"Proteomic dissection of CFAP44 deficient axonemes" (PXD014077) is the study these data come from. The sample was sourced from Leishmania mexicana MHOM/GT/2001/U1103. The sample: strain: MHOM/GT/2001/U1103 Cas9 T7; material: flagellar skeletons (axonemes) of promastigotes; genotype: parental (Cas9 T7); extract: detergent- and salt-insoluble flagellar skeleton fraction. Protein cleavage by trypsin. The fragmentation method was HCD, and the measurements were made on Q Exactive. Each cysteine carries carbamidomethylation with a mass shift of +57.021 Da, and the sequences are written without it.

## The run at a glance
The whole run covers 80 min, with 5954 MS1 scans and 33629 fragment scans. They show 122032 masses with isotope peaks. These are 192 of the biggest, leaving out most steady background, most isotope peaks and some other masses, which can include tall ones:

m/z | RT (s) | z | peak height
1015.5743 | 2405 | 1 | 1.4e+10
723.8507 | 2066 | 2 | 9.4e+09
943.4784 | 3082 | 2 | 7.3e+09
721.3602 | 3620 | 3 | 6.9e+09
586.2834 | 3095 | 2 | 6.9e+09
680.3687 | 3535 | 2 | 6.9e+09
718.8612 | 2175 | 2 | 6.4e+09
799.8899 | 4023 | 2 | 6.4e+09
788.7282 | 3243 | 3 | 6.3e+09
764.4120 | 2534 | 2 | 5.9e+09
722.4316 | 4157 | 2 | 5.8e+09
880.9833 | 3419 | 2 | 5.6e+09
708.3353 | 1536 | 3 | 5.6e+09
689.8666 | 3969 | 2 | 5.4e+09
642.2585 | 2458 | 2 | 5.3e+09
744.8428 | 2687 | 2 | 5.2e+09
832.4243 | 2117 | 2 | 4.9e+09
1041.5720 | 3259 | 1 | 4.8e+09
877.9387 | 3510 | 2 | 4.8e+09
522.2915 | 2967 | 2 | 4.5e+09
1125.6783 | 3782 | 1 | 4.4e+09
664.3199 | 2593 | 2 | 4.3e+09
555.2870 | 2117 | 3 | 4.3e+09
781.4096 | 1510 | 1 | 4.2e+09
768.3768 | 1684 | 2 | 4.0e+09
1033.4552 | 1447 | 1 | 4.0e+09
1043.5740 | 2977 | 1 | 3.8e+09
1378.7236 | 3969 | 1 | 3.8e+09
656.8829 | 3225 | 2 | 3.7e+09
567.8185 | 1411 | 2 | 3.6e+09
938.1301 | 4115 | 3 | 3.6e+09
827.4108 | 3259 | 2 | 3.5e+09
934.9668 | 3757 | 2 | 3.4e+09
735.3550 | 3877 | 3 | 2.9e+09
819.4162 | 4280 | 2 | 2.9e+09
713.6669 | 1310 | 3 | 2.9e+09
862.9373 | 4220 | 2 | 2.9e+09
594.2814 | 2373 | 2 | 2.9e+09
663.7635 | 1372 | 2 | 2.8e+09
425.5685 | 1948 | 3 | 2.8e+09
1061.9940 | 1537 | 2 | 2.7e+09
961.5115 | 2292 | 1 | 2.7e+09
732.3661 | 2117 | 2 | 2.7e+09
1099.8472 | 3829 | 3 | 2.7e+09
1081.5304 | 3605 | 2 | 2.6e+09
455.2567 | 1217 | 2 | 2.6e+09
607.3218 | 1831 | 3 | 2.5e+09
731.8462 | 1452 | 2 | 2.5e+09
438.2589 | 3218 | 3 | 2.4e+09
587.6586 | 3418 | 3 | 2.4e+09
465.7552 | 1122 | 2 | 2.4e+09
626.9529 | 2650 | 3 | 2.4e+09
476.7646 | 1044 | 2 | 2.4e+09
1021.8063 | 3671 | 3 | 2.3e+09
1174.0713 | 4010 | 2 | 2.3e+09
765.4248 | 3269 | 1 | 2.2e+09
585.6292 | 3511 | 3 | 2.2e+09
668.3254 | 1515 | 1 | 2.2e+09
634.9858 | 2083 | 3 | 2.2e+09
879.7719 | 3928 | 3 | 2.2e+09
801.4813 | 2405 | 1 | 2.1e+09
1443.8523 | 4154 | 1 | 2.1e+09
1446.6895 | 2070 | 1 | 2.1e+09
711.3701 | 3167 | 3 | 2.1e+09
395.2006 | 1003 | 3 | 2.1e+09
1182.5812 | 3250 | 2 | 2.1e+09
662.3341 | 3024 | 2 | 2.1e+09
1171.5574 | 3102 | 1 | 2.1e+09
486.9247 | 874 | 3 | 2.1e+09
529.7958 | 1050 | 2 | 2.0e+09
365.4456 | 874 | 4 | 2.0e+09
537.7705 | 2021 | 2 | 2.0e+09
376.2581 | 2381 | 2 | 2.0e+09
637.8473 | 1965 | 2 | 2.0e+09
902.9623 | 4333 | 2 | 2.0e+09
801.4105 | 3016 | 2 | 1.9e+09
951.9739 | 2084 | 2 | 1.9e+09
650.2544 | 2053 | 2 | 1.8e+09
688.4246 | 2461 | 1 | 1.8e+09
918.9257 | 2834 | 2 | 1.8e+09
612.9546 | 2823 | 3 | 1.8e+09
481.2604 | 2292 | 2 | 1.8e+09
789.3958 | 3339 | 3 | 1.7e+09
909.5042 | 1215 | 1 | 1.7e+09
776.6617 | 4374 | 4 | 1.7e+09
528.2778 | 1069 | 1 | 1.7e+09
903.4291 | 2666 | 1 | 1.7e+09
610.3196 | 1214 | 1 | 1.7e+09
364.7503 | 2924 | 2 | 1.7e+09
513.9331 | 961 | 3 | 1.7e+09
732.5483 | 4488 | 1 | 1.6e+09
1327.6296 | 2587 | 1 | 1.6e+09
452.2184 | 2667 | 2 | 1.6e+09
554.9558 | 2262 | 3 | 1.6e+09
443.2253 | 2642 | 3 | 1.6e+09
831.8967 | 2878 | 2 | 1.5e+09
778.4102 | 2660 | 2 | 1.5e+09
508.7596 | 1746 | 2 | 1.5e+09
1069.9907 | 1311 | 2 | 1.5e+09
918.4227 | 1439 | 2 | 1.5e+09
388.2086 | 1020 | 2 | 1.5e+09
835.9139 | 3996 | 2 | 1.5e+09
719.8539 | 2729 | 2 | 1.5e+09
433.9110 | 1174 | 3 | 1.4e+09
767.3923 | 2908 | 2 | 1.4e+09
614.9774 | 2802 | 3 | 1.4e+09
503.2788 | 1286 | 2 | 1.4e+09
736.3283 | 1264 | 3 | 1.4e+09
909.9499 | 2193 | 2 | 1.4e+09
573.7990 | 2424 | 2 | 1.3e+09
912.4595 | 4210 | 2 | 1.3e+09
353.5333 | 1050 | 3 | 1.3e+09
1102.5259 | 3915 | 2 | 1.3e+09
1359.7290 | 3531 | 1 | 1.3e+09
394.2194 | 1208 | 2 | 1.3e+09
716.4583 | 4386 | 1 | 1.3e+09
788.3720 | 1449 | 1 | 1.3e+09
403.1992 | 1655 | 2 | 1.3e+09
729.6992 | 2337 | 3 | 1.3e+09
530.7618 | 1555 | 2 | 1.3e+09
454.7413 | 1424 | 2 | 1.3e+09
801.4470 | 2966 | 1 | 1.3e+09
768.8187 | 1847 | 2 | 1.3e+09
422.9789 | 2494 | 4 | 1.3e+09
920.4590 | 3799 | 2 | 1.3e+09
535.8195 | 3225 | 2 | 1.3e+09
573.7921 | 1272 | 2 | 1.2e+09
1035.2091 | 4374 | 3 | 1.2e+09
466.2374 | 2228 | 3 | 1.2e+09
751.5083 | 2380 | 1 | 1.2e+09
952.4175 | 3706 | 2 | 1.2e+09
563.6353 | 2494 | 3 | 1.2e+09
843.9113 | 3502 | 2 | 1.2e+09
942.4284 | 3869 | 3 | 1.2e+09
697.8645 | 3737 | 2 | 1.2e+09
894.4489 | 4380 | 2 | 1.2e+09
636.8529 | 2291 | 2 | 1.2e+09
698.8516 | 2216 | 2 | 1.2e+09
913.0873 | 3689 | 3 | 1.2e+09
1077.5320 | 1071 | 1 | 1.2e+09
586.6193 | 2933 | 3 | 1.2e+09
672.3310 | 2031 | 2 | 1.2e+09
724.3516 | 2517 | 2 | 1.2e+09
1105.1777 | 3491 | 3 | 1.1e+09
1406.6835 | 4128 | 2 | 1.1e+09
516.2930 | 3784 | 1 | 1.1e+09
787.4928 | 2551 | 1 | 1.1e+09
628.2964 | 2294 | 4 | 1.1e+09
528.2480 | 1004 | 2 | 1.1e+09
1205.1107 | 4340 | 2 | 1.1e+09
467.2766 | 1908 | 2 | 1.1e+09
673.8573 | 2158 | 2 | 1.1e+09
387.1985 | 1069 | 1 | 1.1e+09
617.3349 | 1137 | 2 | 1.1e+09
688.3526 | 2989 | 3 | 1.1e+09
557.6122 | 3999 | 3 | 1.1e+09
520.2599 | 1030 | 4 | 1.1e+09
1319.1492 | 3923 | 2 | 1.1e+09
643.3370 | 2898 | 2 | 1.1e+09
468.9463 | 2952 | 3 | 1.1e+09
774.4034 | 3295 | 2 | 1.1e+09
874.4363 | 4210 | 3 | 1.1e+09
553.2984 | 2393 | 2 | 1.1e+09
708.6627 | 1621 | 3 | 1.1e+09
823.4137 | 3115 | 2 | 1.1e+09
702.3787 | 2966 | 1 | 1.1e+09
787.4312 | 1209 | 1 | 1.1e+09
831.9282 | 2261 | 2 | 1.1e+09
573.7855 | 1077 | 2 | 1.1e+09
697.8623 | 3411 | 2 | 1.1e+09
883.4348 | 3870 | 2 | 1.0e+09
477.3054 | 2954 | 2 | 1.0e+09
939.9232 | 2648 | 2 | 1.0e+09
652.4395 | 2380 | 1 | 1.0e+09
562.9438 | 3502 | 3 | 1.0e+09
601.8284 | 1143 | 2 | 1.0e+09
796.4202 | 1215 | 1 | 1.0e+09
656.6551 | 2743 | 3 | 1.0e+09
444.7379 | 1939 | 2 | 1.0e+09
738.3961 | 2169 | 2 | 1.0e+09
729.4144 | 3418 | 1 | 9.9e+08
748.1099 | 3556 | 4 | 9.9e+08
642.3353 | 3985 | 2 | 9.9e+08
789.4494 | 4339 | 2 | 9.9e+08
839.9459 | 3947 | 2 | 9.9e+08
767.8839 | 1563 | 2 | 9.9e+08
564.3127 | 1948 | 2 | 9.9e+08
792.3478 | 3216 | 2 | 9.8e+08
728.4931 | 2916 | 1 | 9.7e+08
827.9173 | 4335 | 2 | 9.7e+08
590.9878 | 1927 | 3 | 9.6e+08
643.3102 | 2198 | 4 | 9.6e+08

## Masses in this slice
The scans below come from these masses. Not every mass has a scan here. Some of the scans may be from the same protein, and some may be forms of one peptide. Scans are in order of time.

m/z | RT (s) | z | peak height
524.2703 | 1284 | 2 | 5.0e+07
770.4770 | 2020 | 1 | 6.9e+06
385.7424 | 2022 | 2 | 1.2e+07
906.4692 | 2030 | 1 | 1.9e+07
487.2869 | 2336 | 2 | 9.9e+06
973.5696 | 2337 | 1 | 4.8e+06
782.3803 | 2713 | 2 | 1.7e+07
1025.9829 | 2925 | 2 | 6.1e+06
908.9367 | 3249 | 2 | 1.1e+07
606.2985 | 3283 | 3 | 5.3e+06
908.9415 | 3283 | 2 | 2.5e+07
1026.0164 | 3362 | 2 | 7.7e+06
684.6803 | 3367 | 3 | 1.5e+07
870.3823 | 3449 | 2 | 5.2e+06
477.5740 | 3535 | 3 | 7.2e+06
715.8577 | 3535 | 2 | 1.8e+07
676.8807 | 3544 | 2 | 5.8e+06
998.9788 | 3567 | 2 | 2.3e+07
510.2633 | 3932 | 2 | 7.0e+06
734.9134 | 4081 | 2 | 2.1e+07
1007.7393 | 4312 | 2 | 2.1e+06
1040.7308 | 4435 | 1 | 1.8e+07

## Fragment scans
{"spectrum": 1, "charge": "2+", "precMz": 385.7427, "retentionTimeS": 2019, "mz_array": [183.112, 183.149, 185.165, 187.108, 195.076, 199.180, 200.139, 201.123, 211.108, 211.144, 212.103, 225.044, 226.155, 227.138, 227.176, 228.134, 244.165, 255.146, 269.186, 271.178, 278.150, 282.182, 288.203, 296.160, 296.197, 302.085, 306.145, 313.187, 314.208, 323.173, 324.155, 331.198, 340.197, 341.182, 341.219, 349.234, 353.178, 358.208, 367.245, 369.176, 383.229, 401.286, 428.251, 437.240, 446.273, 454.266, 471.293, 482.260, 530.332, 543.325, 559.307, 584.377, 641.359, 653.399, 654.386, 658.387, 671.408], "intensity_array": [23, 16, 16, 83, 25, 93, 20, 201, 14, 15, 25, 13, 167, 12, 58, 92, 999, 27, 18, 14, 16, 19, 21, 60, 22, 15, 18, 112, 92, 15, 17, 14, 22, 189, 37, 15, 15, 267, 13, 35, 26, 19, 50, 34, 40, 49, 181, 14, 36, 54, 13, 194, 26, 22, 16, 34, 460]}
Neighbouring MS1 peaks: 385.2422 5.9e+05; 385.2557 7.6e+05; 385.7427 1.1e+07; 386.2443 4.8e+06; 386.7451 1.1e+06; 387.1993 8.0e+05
Fragment ions:
mz,ion
244.165,y2 +PK
358.208,y3 +N
471.293,y4 +L
584.377,y5 +L
671.408,y6 +S
187.108,b2 +VS
226.155,y2-H2O
227.138,y2-NH3
340.197,y3-H2O
341.182,y3-NH3
454.266,y4-NH3
653.399,y6-H2O
654.386,y6-NH3
282.182,b3-H2O
183.112,internal-SL-H2O
199.180,internal-LL-CO
200.139,internal-LN-CO
201.123,internal-SL
212.103,internal-NP
227.176,internal-LL
228.134,internal-LN
296.197,internal-SLL-H2O
314.208,internal-SLL
341.219,internal-LLN
428.251,internal-SLLN
Peptide call: VSLLNPK, probability 0.99

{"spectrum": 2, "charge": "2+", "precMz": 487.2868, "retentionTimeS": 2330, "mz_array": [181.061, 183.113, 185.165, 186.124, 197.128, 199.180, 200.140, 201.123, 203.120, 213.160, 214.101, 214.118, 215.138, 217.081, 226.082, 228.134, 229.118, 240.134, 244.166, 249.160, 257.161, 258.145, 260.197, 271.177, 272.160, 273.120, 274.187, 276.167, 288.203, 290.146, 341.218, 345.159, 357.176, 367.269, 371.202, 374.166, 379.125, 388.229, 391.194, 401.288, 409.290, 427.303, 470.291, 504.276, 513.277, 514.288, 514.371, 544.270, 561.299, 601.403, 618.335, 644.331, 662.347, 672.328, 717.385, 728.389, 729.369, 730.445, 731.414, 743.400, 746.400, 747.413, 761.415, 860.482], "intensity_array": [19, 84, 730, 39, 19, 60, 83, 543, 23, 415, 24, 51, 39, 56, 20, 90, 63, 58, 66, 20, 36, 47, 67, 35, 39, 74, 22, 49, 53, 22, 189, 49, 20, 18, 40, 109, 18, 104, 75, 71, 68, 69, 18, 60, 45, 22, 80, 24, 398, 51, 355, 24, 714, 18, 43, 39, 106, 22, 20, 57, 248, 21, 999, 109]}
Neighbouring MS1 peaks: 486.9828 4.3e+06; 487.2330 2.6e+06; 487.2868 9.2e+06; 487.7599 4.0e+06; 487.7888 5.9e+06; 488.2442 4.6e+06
Fragment ions:
mz,ion
290.146,y2 +DR
391.194,y3 +T
504.276,y4 +L
561.299,y5 +G
662.347,y6 +T
761.415,y7 +V
860.482,y8 +V
213.160,b2 +LV
273.120,y2-NH3
374.166,y3-NH3
544.270,y5-NH3
644.331,y6-H2O
743.400,y7-H2O
185.165,a2
183.113,internal-VT-H2O
197.128,internal-LT-H2O
201.123,internal-VT
215.138,internal-LT
217.081,internal-TD
240.134,internal-VTG-H2O
258.145,internal-VTG
272.160,internal-TGL
Peptide call: LVVTGLTDR, probability 0.99
Likely co-fragmented peptide: DLQMVNVR (2+, m/z 487.76): b2 229.118, y2 274.187, b3 357.176, y3 388.229, y5 618.335, y6 746.400

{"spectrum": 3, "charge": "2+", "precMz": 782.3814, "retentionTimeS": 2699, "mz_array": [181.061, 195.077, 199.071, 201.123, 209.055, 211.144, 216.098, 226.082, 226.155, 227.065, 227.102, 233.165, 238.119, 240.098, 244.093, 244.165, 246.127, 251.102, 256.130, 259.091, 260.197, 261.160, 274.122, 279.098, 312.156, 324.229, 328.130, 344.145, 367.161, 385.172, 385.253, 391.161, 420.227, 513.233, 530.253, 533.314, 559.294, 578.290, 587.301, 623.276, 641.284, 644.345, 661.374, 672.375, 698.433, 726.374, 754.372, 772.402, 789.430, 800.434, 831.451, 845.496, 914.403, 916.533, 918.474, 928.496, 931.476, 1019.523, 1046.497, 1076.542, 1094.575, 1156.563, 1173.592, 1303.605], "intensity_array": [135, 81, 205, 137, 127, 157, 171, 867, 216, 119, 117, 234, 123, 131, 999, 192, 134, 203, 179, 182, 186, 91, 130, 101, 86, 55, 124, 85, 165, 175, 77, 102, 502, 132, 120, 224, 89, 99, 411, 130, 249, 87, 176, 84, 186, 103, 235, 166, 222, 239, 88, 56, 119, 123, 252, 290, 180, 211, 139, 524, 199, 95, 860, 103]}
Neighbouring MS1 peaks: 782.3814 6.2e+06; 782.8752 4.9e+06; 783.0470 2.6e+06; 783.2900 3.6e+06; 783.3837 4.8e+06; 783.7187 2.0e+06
Fragment ions:
mz,ion
260.197,y2 +LK
420.227,y3 +C
533.314,y4 +L
661.374,y5 +Q
789.430,y6 +Q
918.474,y7 +E
1019.523,y8 +T
1076.542,y9 +G
1173.592,y10 +P
587.301,y10++
244.093,b2 +EN
391.161,b3 +F
644.345,y5-NH3
772.402,y6-NH3
1156.563,y10-NH3
578.290,y10-H2O++
226.082,b2-H2O
227.065,b2-NH3
216.098,a2
238.119,internal-PGT-H2O
246.127,internal-LC-CO
256.130,internal-PGT
274.122,internal-LC
385.172,internal-PGTE
513.233,internal-PGTEQ
Peptide call: ENFPGTEQQLCLK, probability 0.99
Likely co-fragmented peptide: FLEQDMGALQQQR (2+, m/z 782.38): b2 261.160, y4 559.294, y5 672.375, y7 800.434, y8 931.476, y11 1303.605

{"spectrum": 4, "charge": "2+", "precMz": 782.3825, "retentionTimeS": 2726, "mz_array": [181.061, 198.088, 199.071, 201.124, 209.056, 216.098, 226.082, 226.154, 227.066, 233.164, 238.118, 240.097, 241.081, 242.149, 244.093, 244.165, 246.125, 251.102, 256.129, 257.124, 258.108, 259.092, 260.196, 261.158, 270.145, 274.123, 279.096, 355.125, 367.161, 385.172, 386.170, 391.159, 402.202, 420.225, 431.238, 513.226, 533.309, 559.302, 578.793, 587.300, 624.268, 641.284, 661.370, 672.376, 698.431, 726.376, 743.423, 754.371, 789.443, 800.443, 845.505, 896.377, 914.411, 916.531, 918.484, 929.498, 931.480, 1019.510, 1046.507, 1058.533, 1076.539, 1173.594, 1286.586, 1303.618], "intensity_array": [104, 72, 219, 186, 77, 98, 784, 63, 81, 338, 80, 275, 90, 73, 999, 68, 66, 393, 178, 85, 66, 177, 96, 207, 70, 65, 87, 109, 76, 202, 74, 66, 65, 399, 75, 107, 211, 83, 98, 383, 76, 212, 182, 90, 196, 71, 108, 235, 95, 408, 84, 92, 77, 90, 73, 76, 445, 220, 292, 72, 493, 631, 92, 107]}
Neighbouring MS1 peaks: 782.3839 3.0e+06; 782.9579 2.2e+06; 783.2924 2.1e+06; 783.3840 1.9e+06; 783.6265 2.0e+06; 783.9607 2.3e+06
Same precursor as scan 3 and at about the same time. Shared peaks include that scan's y4, y5, y6, y7, y8, y9, y10 and y10++.
Fragment ions:
mz,ion
260.196,y2 +LK
420.225,y3 +C
533.309,y4 +L
661.370,y5 +Q
789.443,y6 +Q
918.484,y7 +E
1019.510,y8 +T
1076.539,y9 +G
1173.594,y10 +P
587.300,y10++
244.093,b2 +EN
391.159,b3 +F
1058.533,y9-H2O
578.793,y10-NH3++
1303.618,y11-NH3
226.082,b2-H2O
227.066,b2-NH3
216.098,a2
238.118,internal-PGT-H2O
240.097,internal-EQ-H2O
242.149,internal-QL
246.125,internal-LC-CO
256.129,internal-PGT
257.124,internal-QQ
258.108,internal-EQ
274.123,internal-LC
385.172,internal-PGTE
386.170,internal-EQQ
513.226,internal-PGTEQ
641.284,internal-PGTEQQ
Peptide call: ENFPGTEQQLCLK, probability 0.90

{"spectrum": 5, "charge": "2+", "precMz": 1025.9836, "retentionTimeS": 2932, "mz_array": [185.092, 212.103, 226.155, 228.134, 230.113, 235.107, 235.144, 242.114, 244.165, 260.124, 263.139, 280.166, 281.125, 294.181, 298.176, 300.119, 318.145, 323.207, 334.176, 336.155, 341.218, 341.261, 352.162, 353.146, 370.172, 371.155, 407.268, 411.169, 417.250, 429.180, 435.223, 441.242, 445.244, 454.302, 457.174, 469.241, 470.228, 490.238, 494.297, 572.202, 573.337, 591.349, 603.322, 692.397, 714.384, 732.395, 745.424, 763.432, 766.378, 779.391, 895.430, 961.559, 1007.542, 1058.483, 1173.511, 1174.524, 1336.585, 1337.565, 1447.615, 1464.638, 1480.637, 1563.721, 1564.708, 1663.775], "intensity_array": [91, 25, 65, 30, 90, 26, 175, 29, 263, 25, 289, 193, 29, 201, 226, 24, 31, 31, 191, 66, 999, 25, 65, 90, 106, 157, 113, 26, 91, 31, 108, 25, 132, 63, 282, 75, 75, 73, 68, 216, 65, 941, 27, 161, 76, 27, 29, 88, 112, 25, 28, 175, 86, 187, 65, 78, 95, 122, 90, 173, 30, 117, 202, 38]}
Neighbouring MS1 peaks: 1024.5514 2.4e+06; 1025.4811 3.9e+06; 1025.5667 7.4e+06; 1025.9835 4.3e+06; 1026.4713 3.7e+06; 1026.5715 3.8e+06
Fragment ions:
mz,ion
490.238,y5
603.322,y6 +L
766.378,y7 +Y
895.430,y8 +E
1058.483,y9 +Y
1173.511,y10 +D
1336.585,y11 +Y
1464.638,y12 +Q
1563.721,y13 +V
230.113,b2 +QT
714.384,b7
1447.615,b12
212.103,b2-H2O
300.119,b3-NH3
370.172,b4-H2O
371.155,b4-NH3
469.241,b5-H2O
470.228,b5-NH3
242.114,internal-TSA-H2O
260.124,internal-TSA
334.176,internal-YLG
1174.524,y10 isotope
Peptide call: QTSAVVQYDYEYLGNSGR via the M+1 peak, probability 0.99

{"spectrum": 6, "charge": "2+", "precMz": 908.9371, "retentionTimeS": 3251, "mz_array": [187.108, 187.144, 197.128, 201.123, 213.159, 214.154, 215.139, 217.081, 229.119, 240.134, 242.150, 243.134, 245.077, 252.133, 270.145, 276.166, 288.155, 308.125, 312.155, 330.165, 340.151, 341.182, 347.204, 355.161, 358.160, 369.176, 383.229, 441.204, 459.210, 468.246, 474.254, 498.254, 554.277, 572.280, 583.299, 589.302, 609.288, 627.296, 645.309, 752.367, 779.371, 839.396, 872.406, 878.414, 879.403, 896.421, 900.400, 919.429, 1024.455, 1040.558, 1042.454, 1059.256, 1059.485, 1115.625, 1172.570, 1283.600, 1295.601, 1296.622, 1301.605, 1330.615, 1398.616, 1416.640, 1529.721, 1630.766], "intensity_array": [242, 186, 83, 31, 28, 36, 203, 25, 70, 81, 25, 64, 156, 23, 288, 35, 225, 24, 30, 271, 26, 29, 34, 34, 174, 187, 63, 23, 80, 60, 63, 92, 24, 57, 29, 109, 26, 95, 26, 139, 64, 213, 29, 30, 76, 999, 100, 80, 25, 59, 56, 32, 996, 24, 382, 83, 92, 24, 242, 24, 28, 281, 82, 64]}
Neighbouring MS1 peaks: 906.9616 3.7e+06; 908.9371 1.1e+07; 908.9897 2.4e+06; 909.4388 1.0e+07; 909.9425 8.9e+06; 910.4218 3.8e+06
Fragment ions:
mz,ion
276.166,y2 +TR
347.204,y3 +A
589.302,y5 +NQ
752.367,y6 +Y
839.396,y7 +S
896.421,y8 +G
1059.485,y9 +Y
1172.570,y10 +L
1301.605,y11 +E
1416.640,y12 +D
1529.721,y13 +L
1630.766,y14 +T
187.108,b2 +SV
288.155,b3 +T
645.309,b6 +LDE
572.280,y5-NH3
878.414,y8-H2O
879.403,y8-NH3
1042.454,y9-NH3
1283.600,y11-H2O
1398.616,y12-H2O
270.145,b3-H2O
383.229,b4-H2O
498.254,b5-H2O
627.296,b6-H2O
187.144,internal-TL-CO
197.128,internal-TL-H2O
201.123,internal-VT
215.139,internal-TL
217.081,internal-DE-CO
229.119,internal-LD
243.134,internal-EL
245.077,internal-DE
308.125,internal-YGS
312.155,internal-TLD-H2O
330.165,internal-TLD
340.151,internal-LDE-H2O
358.160,internal-LDE
459.210,internal-TLDE
Peptide call: SVTLDELYGSYNQATR, probability 0.99

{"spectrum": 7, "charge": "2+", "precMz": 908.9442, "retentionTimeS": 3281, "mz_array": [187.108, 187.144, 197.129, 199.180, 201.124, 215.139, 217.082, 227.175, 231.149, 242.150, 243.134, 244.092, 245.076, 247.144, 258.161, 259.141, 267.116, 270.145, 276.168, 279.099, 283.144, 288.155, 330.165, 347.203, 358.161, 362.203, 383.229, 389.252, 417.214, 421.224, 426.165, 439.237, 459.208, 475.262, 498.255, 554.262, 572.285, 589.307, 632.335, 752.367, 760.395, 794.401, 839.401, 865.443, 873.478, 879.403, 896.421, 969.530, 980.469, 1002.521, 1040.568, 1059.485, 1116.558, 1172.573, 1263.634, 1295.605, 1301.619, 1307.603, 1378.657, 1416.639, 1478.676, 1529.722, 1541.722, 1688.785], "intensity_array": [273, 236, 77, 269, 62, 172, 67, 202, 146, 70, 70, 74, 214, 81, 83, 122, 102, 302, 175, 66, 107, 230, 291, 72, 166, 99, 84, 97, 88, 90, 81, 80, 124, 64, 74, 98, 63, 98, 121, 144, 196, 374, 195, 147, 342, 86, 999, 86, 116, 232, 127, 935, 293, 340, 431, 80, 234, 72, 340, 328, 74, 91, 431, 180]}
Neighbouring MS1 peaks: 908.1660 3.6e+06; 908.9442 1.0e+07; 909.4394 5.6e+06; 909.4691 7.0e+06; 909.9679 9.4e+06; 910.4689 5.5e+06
The same precursor as scan 6 and at about the same time. The peaks in common include that scan's y6, y7, y8, y9, y10, y11, y12 and y13.
Fragment ions:
mz,ion
276.168,y2 +TR
347.203,y3 +A
475.262,y4 +Q
589.307,y5 +N
752.367,y6 +Y
839.401,y7 +S
896.421,y8 +G
1059.485,y9 +Y
1172.573,y10 +L
1301.619,y11 +E
1416.639,y12 +D
1529.722,y13 +L
187.108,b2 +SV
288.155,b3 +T
1541.722,b14
259.141,y2-NH3
879.403,y8-NH3
270.145,b3-H2O
383.229,b4-H2O
498.255,b5-H2O
187.144,internal-TL-CO
197.129,internal-TL-H2O
201.124,internal-VT
215.139,internal-TL
217.082,internal-DE-CO
243.134,internal-EL
245.076,internal-DE
330.165,internal-TLD
358.161,internal-LDE
459.208,internal-TLDE
Peptide call: SVTLDELYGSYNQATR, probability 0.99

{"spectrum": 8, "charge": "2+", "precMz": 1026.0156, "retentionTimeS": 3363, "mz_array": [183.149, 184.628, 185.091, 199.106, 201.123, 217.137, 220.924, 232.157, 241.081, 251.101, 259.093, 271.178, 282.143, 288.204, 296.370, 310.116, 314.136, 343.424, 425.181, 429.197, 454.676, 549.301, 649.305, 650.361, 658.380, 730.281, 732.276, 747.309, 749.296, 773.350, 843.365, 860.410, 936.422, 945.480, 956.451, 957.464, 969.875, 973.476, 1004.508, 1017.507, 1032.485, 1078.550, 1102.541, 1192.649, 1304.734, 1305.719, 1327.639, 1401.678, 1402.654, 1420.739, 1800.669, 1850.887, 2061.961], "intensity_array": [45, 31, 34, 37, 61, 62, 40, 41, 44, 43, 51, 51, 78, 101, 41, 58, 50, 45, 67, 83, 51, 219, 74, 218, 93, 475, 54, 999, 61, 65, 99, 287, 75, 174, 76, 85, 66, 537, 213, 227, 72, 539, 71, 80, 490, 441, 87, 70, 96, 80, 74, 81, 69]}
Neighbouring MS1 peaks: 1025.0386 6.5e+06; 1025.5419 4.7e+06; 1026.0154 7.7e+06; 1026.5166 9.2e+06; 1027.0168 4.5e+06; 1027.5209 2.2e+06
Fragment ions:
mz,ion
288.204,y2 +IR
650.361,y5 +FNT
1078.550,y9
1304.734,y11 +LI
747.309,b6
860.410,b7 +L
973.476,b8 +I
1401.678,b12
271.178,y2-NH3
730.281,b6-NH3
843.365,b7-NH3
956.451,b8-NH3
945.480,a8
1017.507,p-NH3++
429.197,internal-PTTE
Peptide call: RSECVDLIPTTEFNTIR, probability 0.90

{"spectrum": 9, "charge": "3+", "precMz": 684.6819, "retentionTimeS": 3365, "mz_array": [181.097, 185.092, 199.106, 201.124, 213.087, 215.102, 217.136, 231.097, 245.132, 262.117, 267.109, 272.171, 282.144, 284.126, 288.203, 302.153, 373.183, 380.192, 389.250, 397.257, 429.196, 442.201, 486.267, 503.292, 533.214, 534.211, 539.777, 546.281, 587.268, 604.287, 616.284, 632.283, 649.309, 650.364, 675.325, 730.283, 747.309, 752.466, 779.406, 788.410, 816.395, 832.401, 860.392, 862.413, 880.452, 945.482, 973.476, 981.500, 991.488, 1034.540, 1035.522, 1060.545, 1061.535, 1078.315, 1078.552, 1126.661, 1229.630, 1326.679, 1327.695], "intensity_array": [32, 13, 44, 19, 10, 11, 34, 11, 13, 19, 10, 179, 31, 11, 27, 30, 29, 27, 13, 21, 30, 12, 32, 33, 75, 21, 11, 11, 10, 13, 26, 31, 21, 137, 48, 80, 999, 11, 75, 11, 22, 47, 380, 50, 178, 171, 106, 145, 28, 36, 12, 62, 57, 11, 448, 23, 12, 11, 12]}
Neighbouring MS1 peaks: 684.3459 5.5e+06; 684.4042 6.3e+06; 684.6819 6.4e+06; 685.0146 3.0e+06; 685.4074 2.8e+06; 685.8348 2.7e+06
Fragment ions:
mz,ion
288.203,y2 +IR
389.250,y3 +T
503.292,y4 +N
650.364,y5 +F
779.406,y6 +E
880.452,y7 +T
981.500,y8 +T
1078.552,y9 +P
539.777,y9++
373.183,b3 +RSE
533.214,b4 +C
267.109,b4++
632.283,b5 +V
747.309,b6 +D
860.392,b7 +L
973.476,b8 +I
486.267,y4-NH3
1060.545,y9-H2O
1061.535,y9-NH3
730.283,b6-NH3
604.287,a5
832.401,a7
945.482,a8
181.097,internal-PT-H2O
199.106,internal-PT
213.087,internal-TE-H2O
215.102,internal-VD
231.097,internal-TE
262.117,internal-FN
429.196,internal-PTTE
Peptide call: RSECVDLIPTTEFNTIR via the M+1 peak, probability 0.99

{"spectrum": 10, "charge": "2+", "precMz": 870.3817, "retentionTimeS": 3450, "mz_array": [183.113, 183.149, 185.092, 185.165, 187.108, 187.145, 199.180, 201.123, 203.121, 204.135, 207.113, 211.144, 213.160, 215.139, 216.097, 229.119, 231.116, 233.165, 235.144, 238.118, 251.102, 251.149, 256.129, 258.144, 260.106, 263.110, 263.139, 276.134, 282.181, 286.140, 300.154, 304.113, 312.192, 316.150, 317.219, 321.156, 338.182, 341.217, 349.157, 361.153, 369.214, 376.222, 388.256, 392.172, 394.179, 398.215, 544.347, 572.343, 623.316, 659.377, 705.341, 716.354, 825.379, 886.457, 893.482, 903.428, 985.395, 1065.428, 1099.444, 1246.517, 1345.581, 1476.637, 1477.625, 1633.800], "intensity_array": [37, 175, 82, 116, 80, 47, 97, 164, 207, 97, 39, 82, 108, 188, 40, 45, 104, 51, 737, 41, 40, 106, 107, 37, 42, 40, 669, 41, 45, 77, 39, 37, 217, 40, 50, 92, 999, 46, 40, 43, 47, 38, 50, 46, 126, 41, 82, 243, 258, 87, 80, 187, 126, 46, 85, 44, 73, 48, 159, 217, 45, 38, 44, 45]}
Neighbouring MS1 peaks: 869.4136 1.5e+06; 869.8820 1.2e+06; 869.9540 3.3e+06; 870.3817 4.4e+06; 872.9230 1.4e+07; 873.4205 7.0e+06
Fragment ions:
mz,ion
338.182,y2 +YR
623.316,y5 +GLD
825.379,y7 +SD
985.395,y8 +C
1099.444,y9 +N
1246.517,y10 +F
1345.581,y11 +V
1476.637,y12 +M
263.139,b2 +YV
394.179,b3 +M
321.156,y2-NH3
235.144,a2
201.123,internal-LD-CO
203.121,internal-VM-CO
229.119,internal-LD
231.116,internal-VM
286.140,internal-DGL
Peptide call: YVMVFNCSDGLDYR via the M+1 peak, probability 0.99

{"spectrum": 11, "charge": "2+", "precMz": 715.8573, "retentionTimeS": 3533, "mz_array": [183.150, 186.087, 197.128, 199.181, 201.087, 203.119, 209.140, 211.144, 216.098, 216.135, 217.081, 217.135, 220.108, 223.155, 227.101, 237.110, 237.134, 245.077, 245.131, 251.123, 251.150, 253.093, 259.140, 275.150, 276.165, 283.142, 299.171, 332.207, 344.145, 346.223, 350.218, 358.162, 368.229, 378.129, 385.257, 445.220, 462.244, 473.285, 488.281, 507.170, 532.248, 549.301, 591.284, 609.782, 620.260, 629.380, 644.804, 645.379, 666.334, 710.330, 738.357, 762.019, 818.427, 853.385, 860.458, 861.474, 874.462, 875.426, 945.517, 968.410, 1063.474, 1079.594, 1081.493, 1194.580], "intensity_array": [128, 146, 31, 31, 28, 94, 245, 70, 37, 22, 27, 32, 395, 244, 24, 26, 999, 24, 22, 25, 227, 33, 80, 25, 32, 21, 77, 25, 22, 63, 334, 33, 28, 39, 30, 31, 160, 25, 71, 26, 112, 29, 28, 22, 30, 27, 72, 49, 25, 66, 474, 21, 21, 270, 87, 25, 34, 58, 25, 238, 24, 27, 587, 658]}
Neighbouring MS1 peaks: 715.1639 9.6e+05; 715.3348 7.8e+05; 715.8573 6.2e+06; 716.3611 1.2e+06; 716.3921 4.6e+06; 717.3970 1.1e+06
Fragment ions:
mz,ion
276.165,y2 +TR
462.244,y3 +W
591.284,y4 +E
738.357,y5 +F
853.385,y6 +D
968.410,y7 +D
1081.493,y8 +L
1194.580,y9 +L
237.134,b2 +VH
350.218,b3 +L
259.140,y2-NH3
445.220,y3-NH3
1063.474,y8-H2O
532.248,y8-H2O++
332.207,b3-H2O
209.140,a2
223.155,internal-HL-CO
251.150,internal-HL
344.145,internal-LDD
378.129,internal-DDF
507.170,internal-DDFE
Peptide call: VHLLDDFEWTR, probability 0.99

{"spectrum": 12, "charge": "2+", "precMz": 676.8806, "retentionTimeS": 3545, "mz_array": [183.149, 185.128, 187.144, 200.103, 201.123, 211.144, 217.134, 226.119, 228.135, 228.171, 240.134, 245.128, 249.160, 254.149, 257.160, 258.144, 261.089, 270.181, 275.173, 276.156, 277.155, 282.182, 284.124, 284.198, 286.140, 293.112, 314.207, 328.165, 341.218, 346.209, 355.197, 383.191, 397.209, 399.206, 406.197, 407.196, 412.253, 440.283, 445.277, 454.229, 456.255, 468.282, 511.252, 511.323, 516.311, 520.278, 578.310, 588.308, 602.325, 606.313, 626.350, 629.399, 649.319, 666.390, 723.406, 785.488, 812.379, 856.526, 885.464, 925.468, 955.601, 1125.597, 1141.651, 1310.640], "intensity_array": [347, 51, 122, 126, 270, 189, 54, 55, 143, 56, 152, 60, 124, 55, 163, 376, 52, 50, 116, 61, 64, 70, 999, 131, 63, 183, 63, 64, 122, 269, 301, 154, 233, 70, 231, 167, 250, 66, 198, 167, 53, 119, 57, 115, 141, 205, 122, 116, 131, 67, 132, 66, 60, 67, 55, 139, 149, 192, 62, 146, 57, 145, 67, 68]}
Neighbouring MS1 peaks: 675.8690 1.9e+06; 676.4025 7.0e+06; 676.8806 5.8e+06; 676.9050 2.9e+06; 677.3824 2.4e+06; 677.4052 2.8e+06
Fragment ions:
mz,ion
276.156,y2 +EK
407.196,y3 +M
520.278,y4 +L
649.319,y5 +E
812.379,y6 +Y
925.468,y7 +L
1125.597,y9 +SI
228.171,b2 +KV
258.144,y2-H2O
454.229,y7-H2O++
211.144,b2-NH3
Peptide call: KVSILYELMEK, probability 0.99
Likely co-fragmented peptide: LPADVAGVLAVAQK (2+, m/z 676.40): y2 275.173, b3 282.182, y3 346.209, b4 397.209, y4 445.277, y5 516.311, y6 629.399, b8 723.406, y8 785.488, y9 856.526, y12 1141.651

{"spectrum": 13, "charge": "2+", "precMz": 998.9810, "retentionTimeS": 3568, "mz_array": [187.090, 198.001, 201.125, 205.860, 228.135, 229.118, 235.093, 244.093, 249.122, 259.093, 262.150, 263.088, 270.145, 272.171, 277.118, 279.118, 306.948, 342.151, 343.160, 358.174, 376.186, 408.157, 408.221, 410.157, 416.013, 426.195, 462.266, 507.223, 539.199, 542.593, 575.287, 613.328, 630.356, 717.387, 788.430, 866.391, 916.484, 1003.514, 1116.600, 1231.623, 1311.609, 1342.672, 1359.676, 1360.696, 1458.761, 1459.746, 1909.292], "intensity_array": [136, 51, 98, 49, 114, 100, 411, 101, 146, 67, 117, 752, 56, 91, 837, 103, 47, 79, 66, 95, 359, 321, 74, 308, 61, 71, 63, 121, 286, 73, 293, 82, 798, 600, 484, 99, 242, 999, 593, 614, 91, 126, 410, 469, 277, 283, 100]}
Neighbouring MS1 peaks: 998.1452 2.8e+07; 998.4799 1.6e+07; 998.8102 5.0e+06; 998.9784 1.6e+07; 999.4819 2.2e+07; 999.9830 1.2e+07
Fragment ions:
mz,ion
262.150,y2 +SR
462.266,y4 +TV
630.356,y6 +PA
717.387,y7 +S
788.430,y8 +A
916.484,y9 +Q
1003.514,y10 +S
1116.600,y11 +L
1231.623,y12 +D
1359.676,y13 +Q
1458.761,y14 +V
263.088,b2 +MM
410.157,b3 +F
539.199,b4 +E
613.328,y6-NH3
235.093,a2
201.125,internal-LS
228.135,internal-VQ
229.118,internal-EV
244.093,internal-QD
249.122,internal-FE-CO
270.145,internal-PAT
277.118,internal-FE
279.118,internal-MF
343.160,internal-VQD
358.174,internal-FEV-H2O
376.186,internal-FEV
408.157,internal-MFE
507.223,internal-MFEV
Peptide call: MMFEVQDLSQASPATVSR, probability 0.99

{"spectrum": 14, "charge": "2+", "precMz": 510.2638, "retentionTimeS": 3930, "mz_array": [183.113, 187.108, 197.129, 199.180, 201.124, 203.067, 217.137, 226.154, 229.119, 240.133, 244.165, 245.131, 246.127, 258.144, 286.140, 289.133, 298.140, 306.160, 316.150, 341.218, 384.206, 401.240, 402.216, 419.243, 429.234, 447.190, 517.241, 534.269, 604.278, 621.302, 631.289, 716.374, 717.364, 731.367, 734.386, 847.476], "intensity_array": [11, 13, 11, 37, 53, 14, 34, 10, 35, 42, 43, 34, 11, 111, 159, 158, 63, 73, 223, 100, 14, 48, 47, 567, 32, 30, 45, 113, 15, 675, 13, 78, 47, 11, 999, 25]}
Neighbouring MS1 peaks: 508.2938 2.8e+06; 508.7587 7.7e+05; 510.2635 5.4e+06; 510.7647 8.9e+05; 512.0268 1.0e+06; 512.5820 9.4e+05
Fragment ions:
mz,ion
306.160,y2 +MR
419.243,y3 +L
534.269,y4 +D
621.302,y5 +S
734.386,y6 +L
847.476,y7 +I
286.140,b3 +DGI
289.133,y2-NH3
402.216,y3-NH3
517.241,y4-NH3
604.278,y5-NH3
716.374,y6-H2O
717.364,y6-NH3
258.144,a3
183.113,internal-LS-H2O
201.124,internal-LS
203.067,internal-SD
217.137,internal-LM-CO
229.119,internal-DL
245.131,internal-LM
298.140,internal-LSD-H2O
316.150,internal-LSD
429.234,internal-ILSD
447.190,internal-SDLM
Peptide call: DGILSDLMR, probability 0.99

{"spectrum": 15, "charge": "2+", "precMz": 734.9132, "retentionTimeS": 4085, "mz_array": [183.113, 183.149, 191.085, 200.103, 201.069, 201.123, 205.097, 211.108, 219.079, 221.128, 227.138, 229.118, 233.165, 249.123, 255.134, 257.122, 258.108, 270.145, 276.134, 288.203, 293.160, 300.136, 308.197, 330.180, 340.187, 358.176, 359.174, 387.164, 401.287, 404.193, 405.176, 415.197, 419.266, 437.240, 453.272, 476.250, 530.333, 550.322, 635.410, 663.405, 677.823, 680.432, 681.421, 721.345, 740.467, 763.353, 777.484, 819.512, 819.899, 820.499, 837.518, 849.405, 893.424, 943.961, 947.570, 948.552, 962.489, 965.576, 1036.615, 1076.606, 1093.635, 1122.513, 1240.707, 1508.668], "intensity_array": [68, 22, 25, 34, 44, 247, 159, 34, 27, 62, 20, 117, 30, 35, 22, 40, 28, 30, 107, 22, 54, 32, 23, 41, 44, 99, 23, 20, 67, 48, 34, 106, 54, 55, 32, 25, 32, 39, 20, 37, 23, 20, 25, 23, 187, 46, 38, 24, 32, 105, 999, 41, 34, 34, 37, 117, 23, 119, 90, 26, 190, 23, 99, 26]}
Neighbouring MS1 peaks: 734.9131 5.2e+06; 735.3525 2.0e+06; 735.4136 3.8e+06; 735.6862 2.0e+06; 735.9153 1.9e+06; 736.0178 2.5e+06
Fragment ions:
mz,ion
288.203,y2 +LR
401.287,y3 +L
530.333,y4 +E
740.467,y6 +PL
837.518,y7 +P
419.266,y7++
965.576,y8 +Q
1036.615,y9 +A
1093.635,y10 +G
1240.707,y11 +F
229.118,b2 +EV
819.512,y7-H2O
820.499,y7-NH3
947.570,y8-H2O
948.552,y8-NH3
1076.606,y10-NH3
211.108,b2-H2O
358.176,b3-H2O
415.197,b4-H2O
201.123,a2
200.103,internal-AQ
205.097,internal-FG
257.122,internal-GAQ
276.134,internal-FGA
308.197,internal-PPL
340.187,internal-PLE
404.193,internal-FGAQ
437.240,internal-PPLE
453.272,internal-PLEL
550.322,internal-PPLEL
663.405,internal-PPLELL
Peptide call: EVFGAQPPLELLR, probability 0.99

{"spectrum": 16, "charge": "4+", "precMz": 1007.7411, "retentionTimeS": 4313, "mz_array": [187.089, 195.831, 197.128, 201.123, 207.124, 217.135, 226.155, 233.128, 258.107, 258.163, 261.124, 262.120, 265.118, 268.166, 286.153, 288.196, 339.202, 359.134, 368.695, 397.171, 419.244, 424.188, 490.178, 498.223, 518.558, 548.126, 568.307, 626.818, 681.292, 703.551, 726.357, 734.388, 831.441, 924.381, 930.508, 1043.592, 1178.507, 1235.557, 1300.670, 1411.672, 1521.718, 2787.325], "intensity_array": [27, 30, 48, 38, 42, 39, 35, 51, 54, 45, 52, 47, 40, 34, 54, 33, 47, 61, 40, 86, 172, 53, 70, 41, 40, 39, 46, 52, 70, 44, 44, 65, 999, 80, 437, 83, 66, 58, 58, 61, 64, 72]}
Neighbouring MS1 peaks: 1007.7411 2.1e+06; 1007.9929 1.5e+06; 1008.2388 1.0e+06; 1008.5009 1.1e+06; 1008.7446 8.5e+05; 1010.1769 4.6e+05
Fragment ions:
mz,ion
419.244,y3 +MIR
734.388,y6 +TVD
831.441,y7 +P
930.508,y8 +V
1043.592,y9 +I
286.153,b2 +WV
1235.557,b10
258.163,a2
197.128,internal-VP
201.123,internal-TV
226.155,internal-KP
233.128,internal-PY-CO
258.107,internal-EQ
261.124,internal-PY
397.171,internal-PPSD
424.188,internal-PYY
498.223,internal-PPSDT
568.307,internal-PDVQK
681.292,internal-PYYEQ
Peptide call: WVGWEEHPDVQKPFAPPSDTPYYEQIVPTVDMIR via the M+1 peak, probability 0.55

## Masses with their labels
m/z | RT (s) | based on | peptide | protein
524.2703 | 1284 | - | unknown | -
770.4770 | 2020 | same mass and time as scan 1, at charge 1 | VSLLNPK | Dynein heavy chain (E9AWF1)
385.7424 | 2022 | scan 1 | VSLLNPK | Dynein heavy chain (E9AWF1)
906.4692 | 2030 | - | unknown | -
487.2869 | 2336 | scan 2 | LVVTGLTDR | Dynein heavy chain (E9AWF1)
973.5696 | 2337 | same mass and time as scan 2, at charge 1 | LVVTGLTDR | Dynein heavy chain (E9AWF1)
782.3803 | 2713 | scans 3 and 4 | ENFPGTEQQLCLK | Dynein heavy chain (E9AWF1)
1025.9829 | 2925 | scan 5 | QTSAVVQYDYEYLGNSGR via the M+1 peak | Dynein heavy chain (E9AWF1)
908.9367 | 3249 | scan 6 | SVTLDELYGSYNQATR | Dynein heavy chain (E9AWF1)
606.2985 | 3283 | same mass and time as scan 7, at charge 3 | SVTLDELYGSYNQATR | Dynein heavy chain (E9AWF1)
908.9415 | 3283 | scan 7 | SVTLDELYGSYNQATR | Dynein heavy chain (E9AWF1)
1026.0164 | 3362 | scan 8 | RSECVDLIPTTEFNTIR | Dynein heavy chain (E9AWF1)
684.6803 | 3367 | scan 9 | RSECVDLIPTTEFNTIR via the M+1 peak | Dynein heavy chain (E9AWF1)
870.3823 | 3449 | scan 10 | YVMVFNCSDGLDYR via the M+1 peak | Dynein heavy chain (E9AWF1)
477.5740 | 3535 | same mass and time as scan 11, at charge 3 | VHLLDDFEWTR | Dynein heavy chain (E9AWF1)
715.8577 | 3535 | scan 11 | VHLLDDFEWTR | Dynein heavy chain (E9AWF1)
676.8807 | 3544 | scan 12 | KVSILYELMEK | Dynein heavy chain (E9AWF1)
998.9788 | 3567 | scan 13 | MMFEVQDLSQASPATVSR | Dynein heavy chain (E9AWF1)
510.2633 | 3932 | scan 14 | DGILSDLMR | Dynein heavy chain (E9AWF1)
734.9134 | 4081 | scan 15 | EVFGAQPPLELLR | Dynein heavy chain (E9AWF1)
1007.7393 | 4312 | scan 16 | WVGWEEHPDVQKPFAPPSDTPYYEQIVPTVDMIR via the M+1 peak (uncertain) | Dynein heavy chain (E9AWF1), if the peptide is right
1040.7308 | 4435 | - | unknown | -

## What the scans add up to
- Scans 1, 2, 3, 4, 5, 6, 7, 8, 9, 10, 11, 12, 13, 14 and 15: 12 peptides of Dynein heavy chain (LMXM_23_1310, E9AWF1). These scans cover residues 1977-1987, 2028-2054, 2093-2106, 2225-2235, 2263-2275, 2388-2410, 2414-2422, 2476-2493, 2552-2568 and 2785-2797 of its 4757 residues. Scan 16 may belong here too.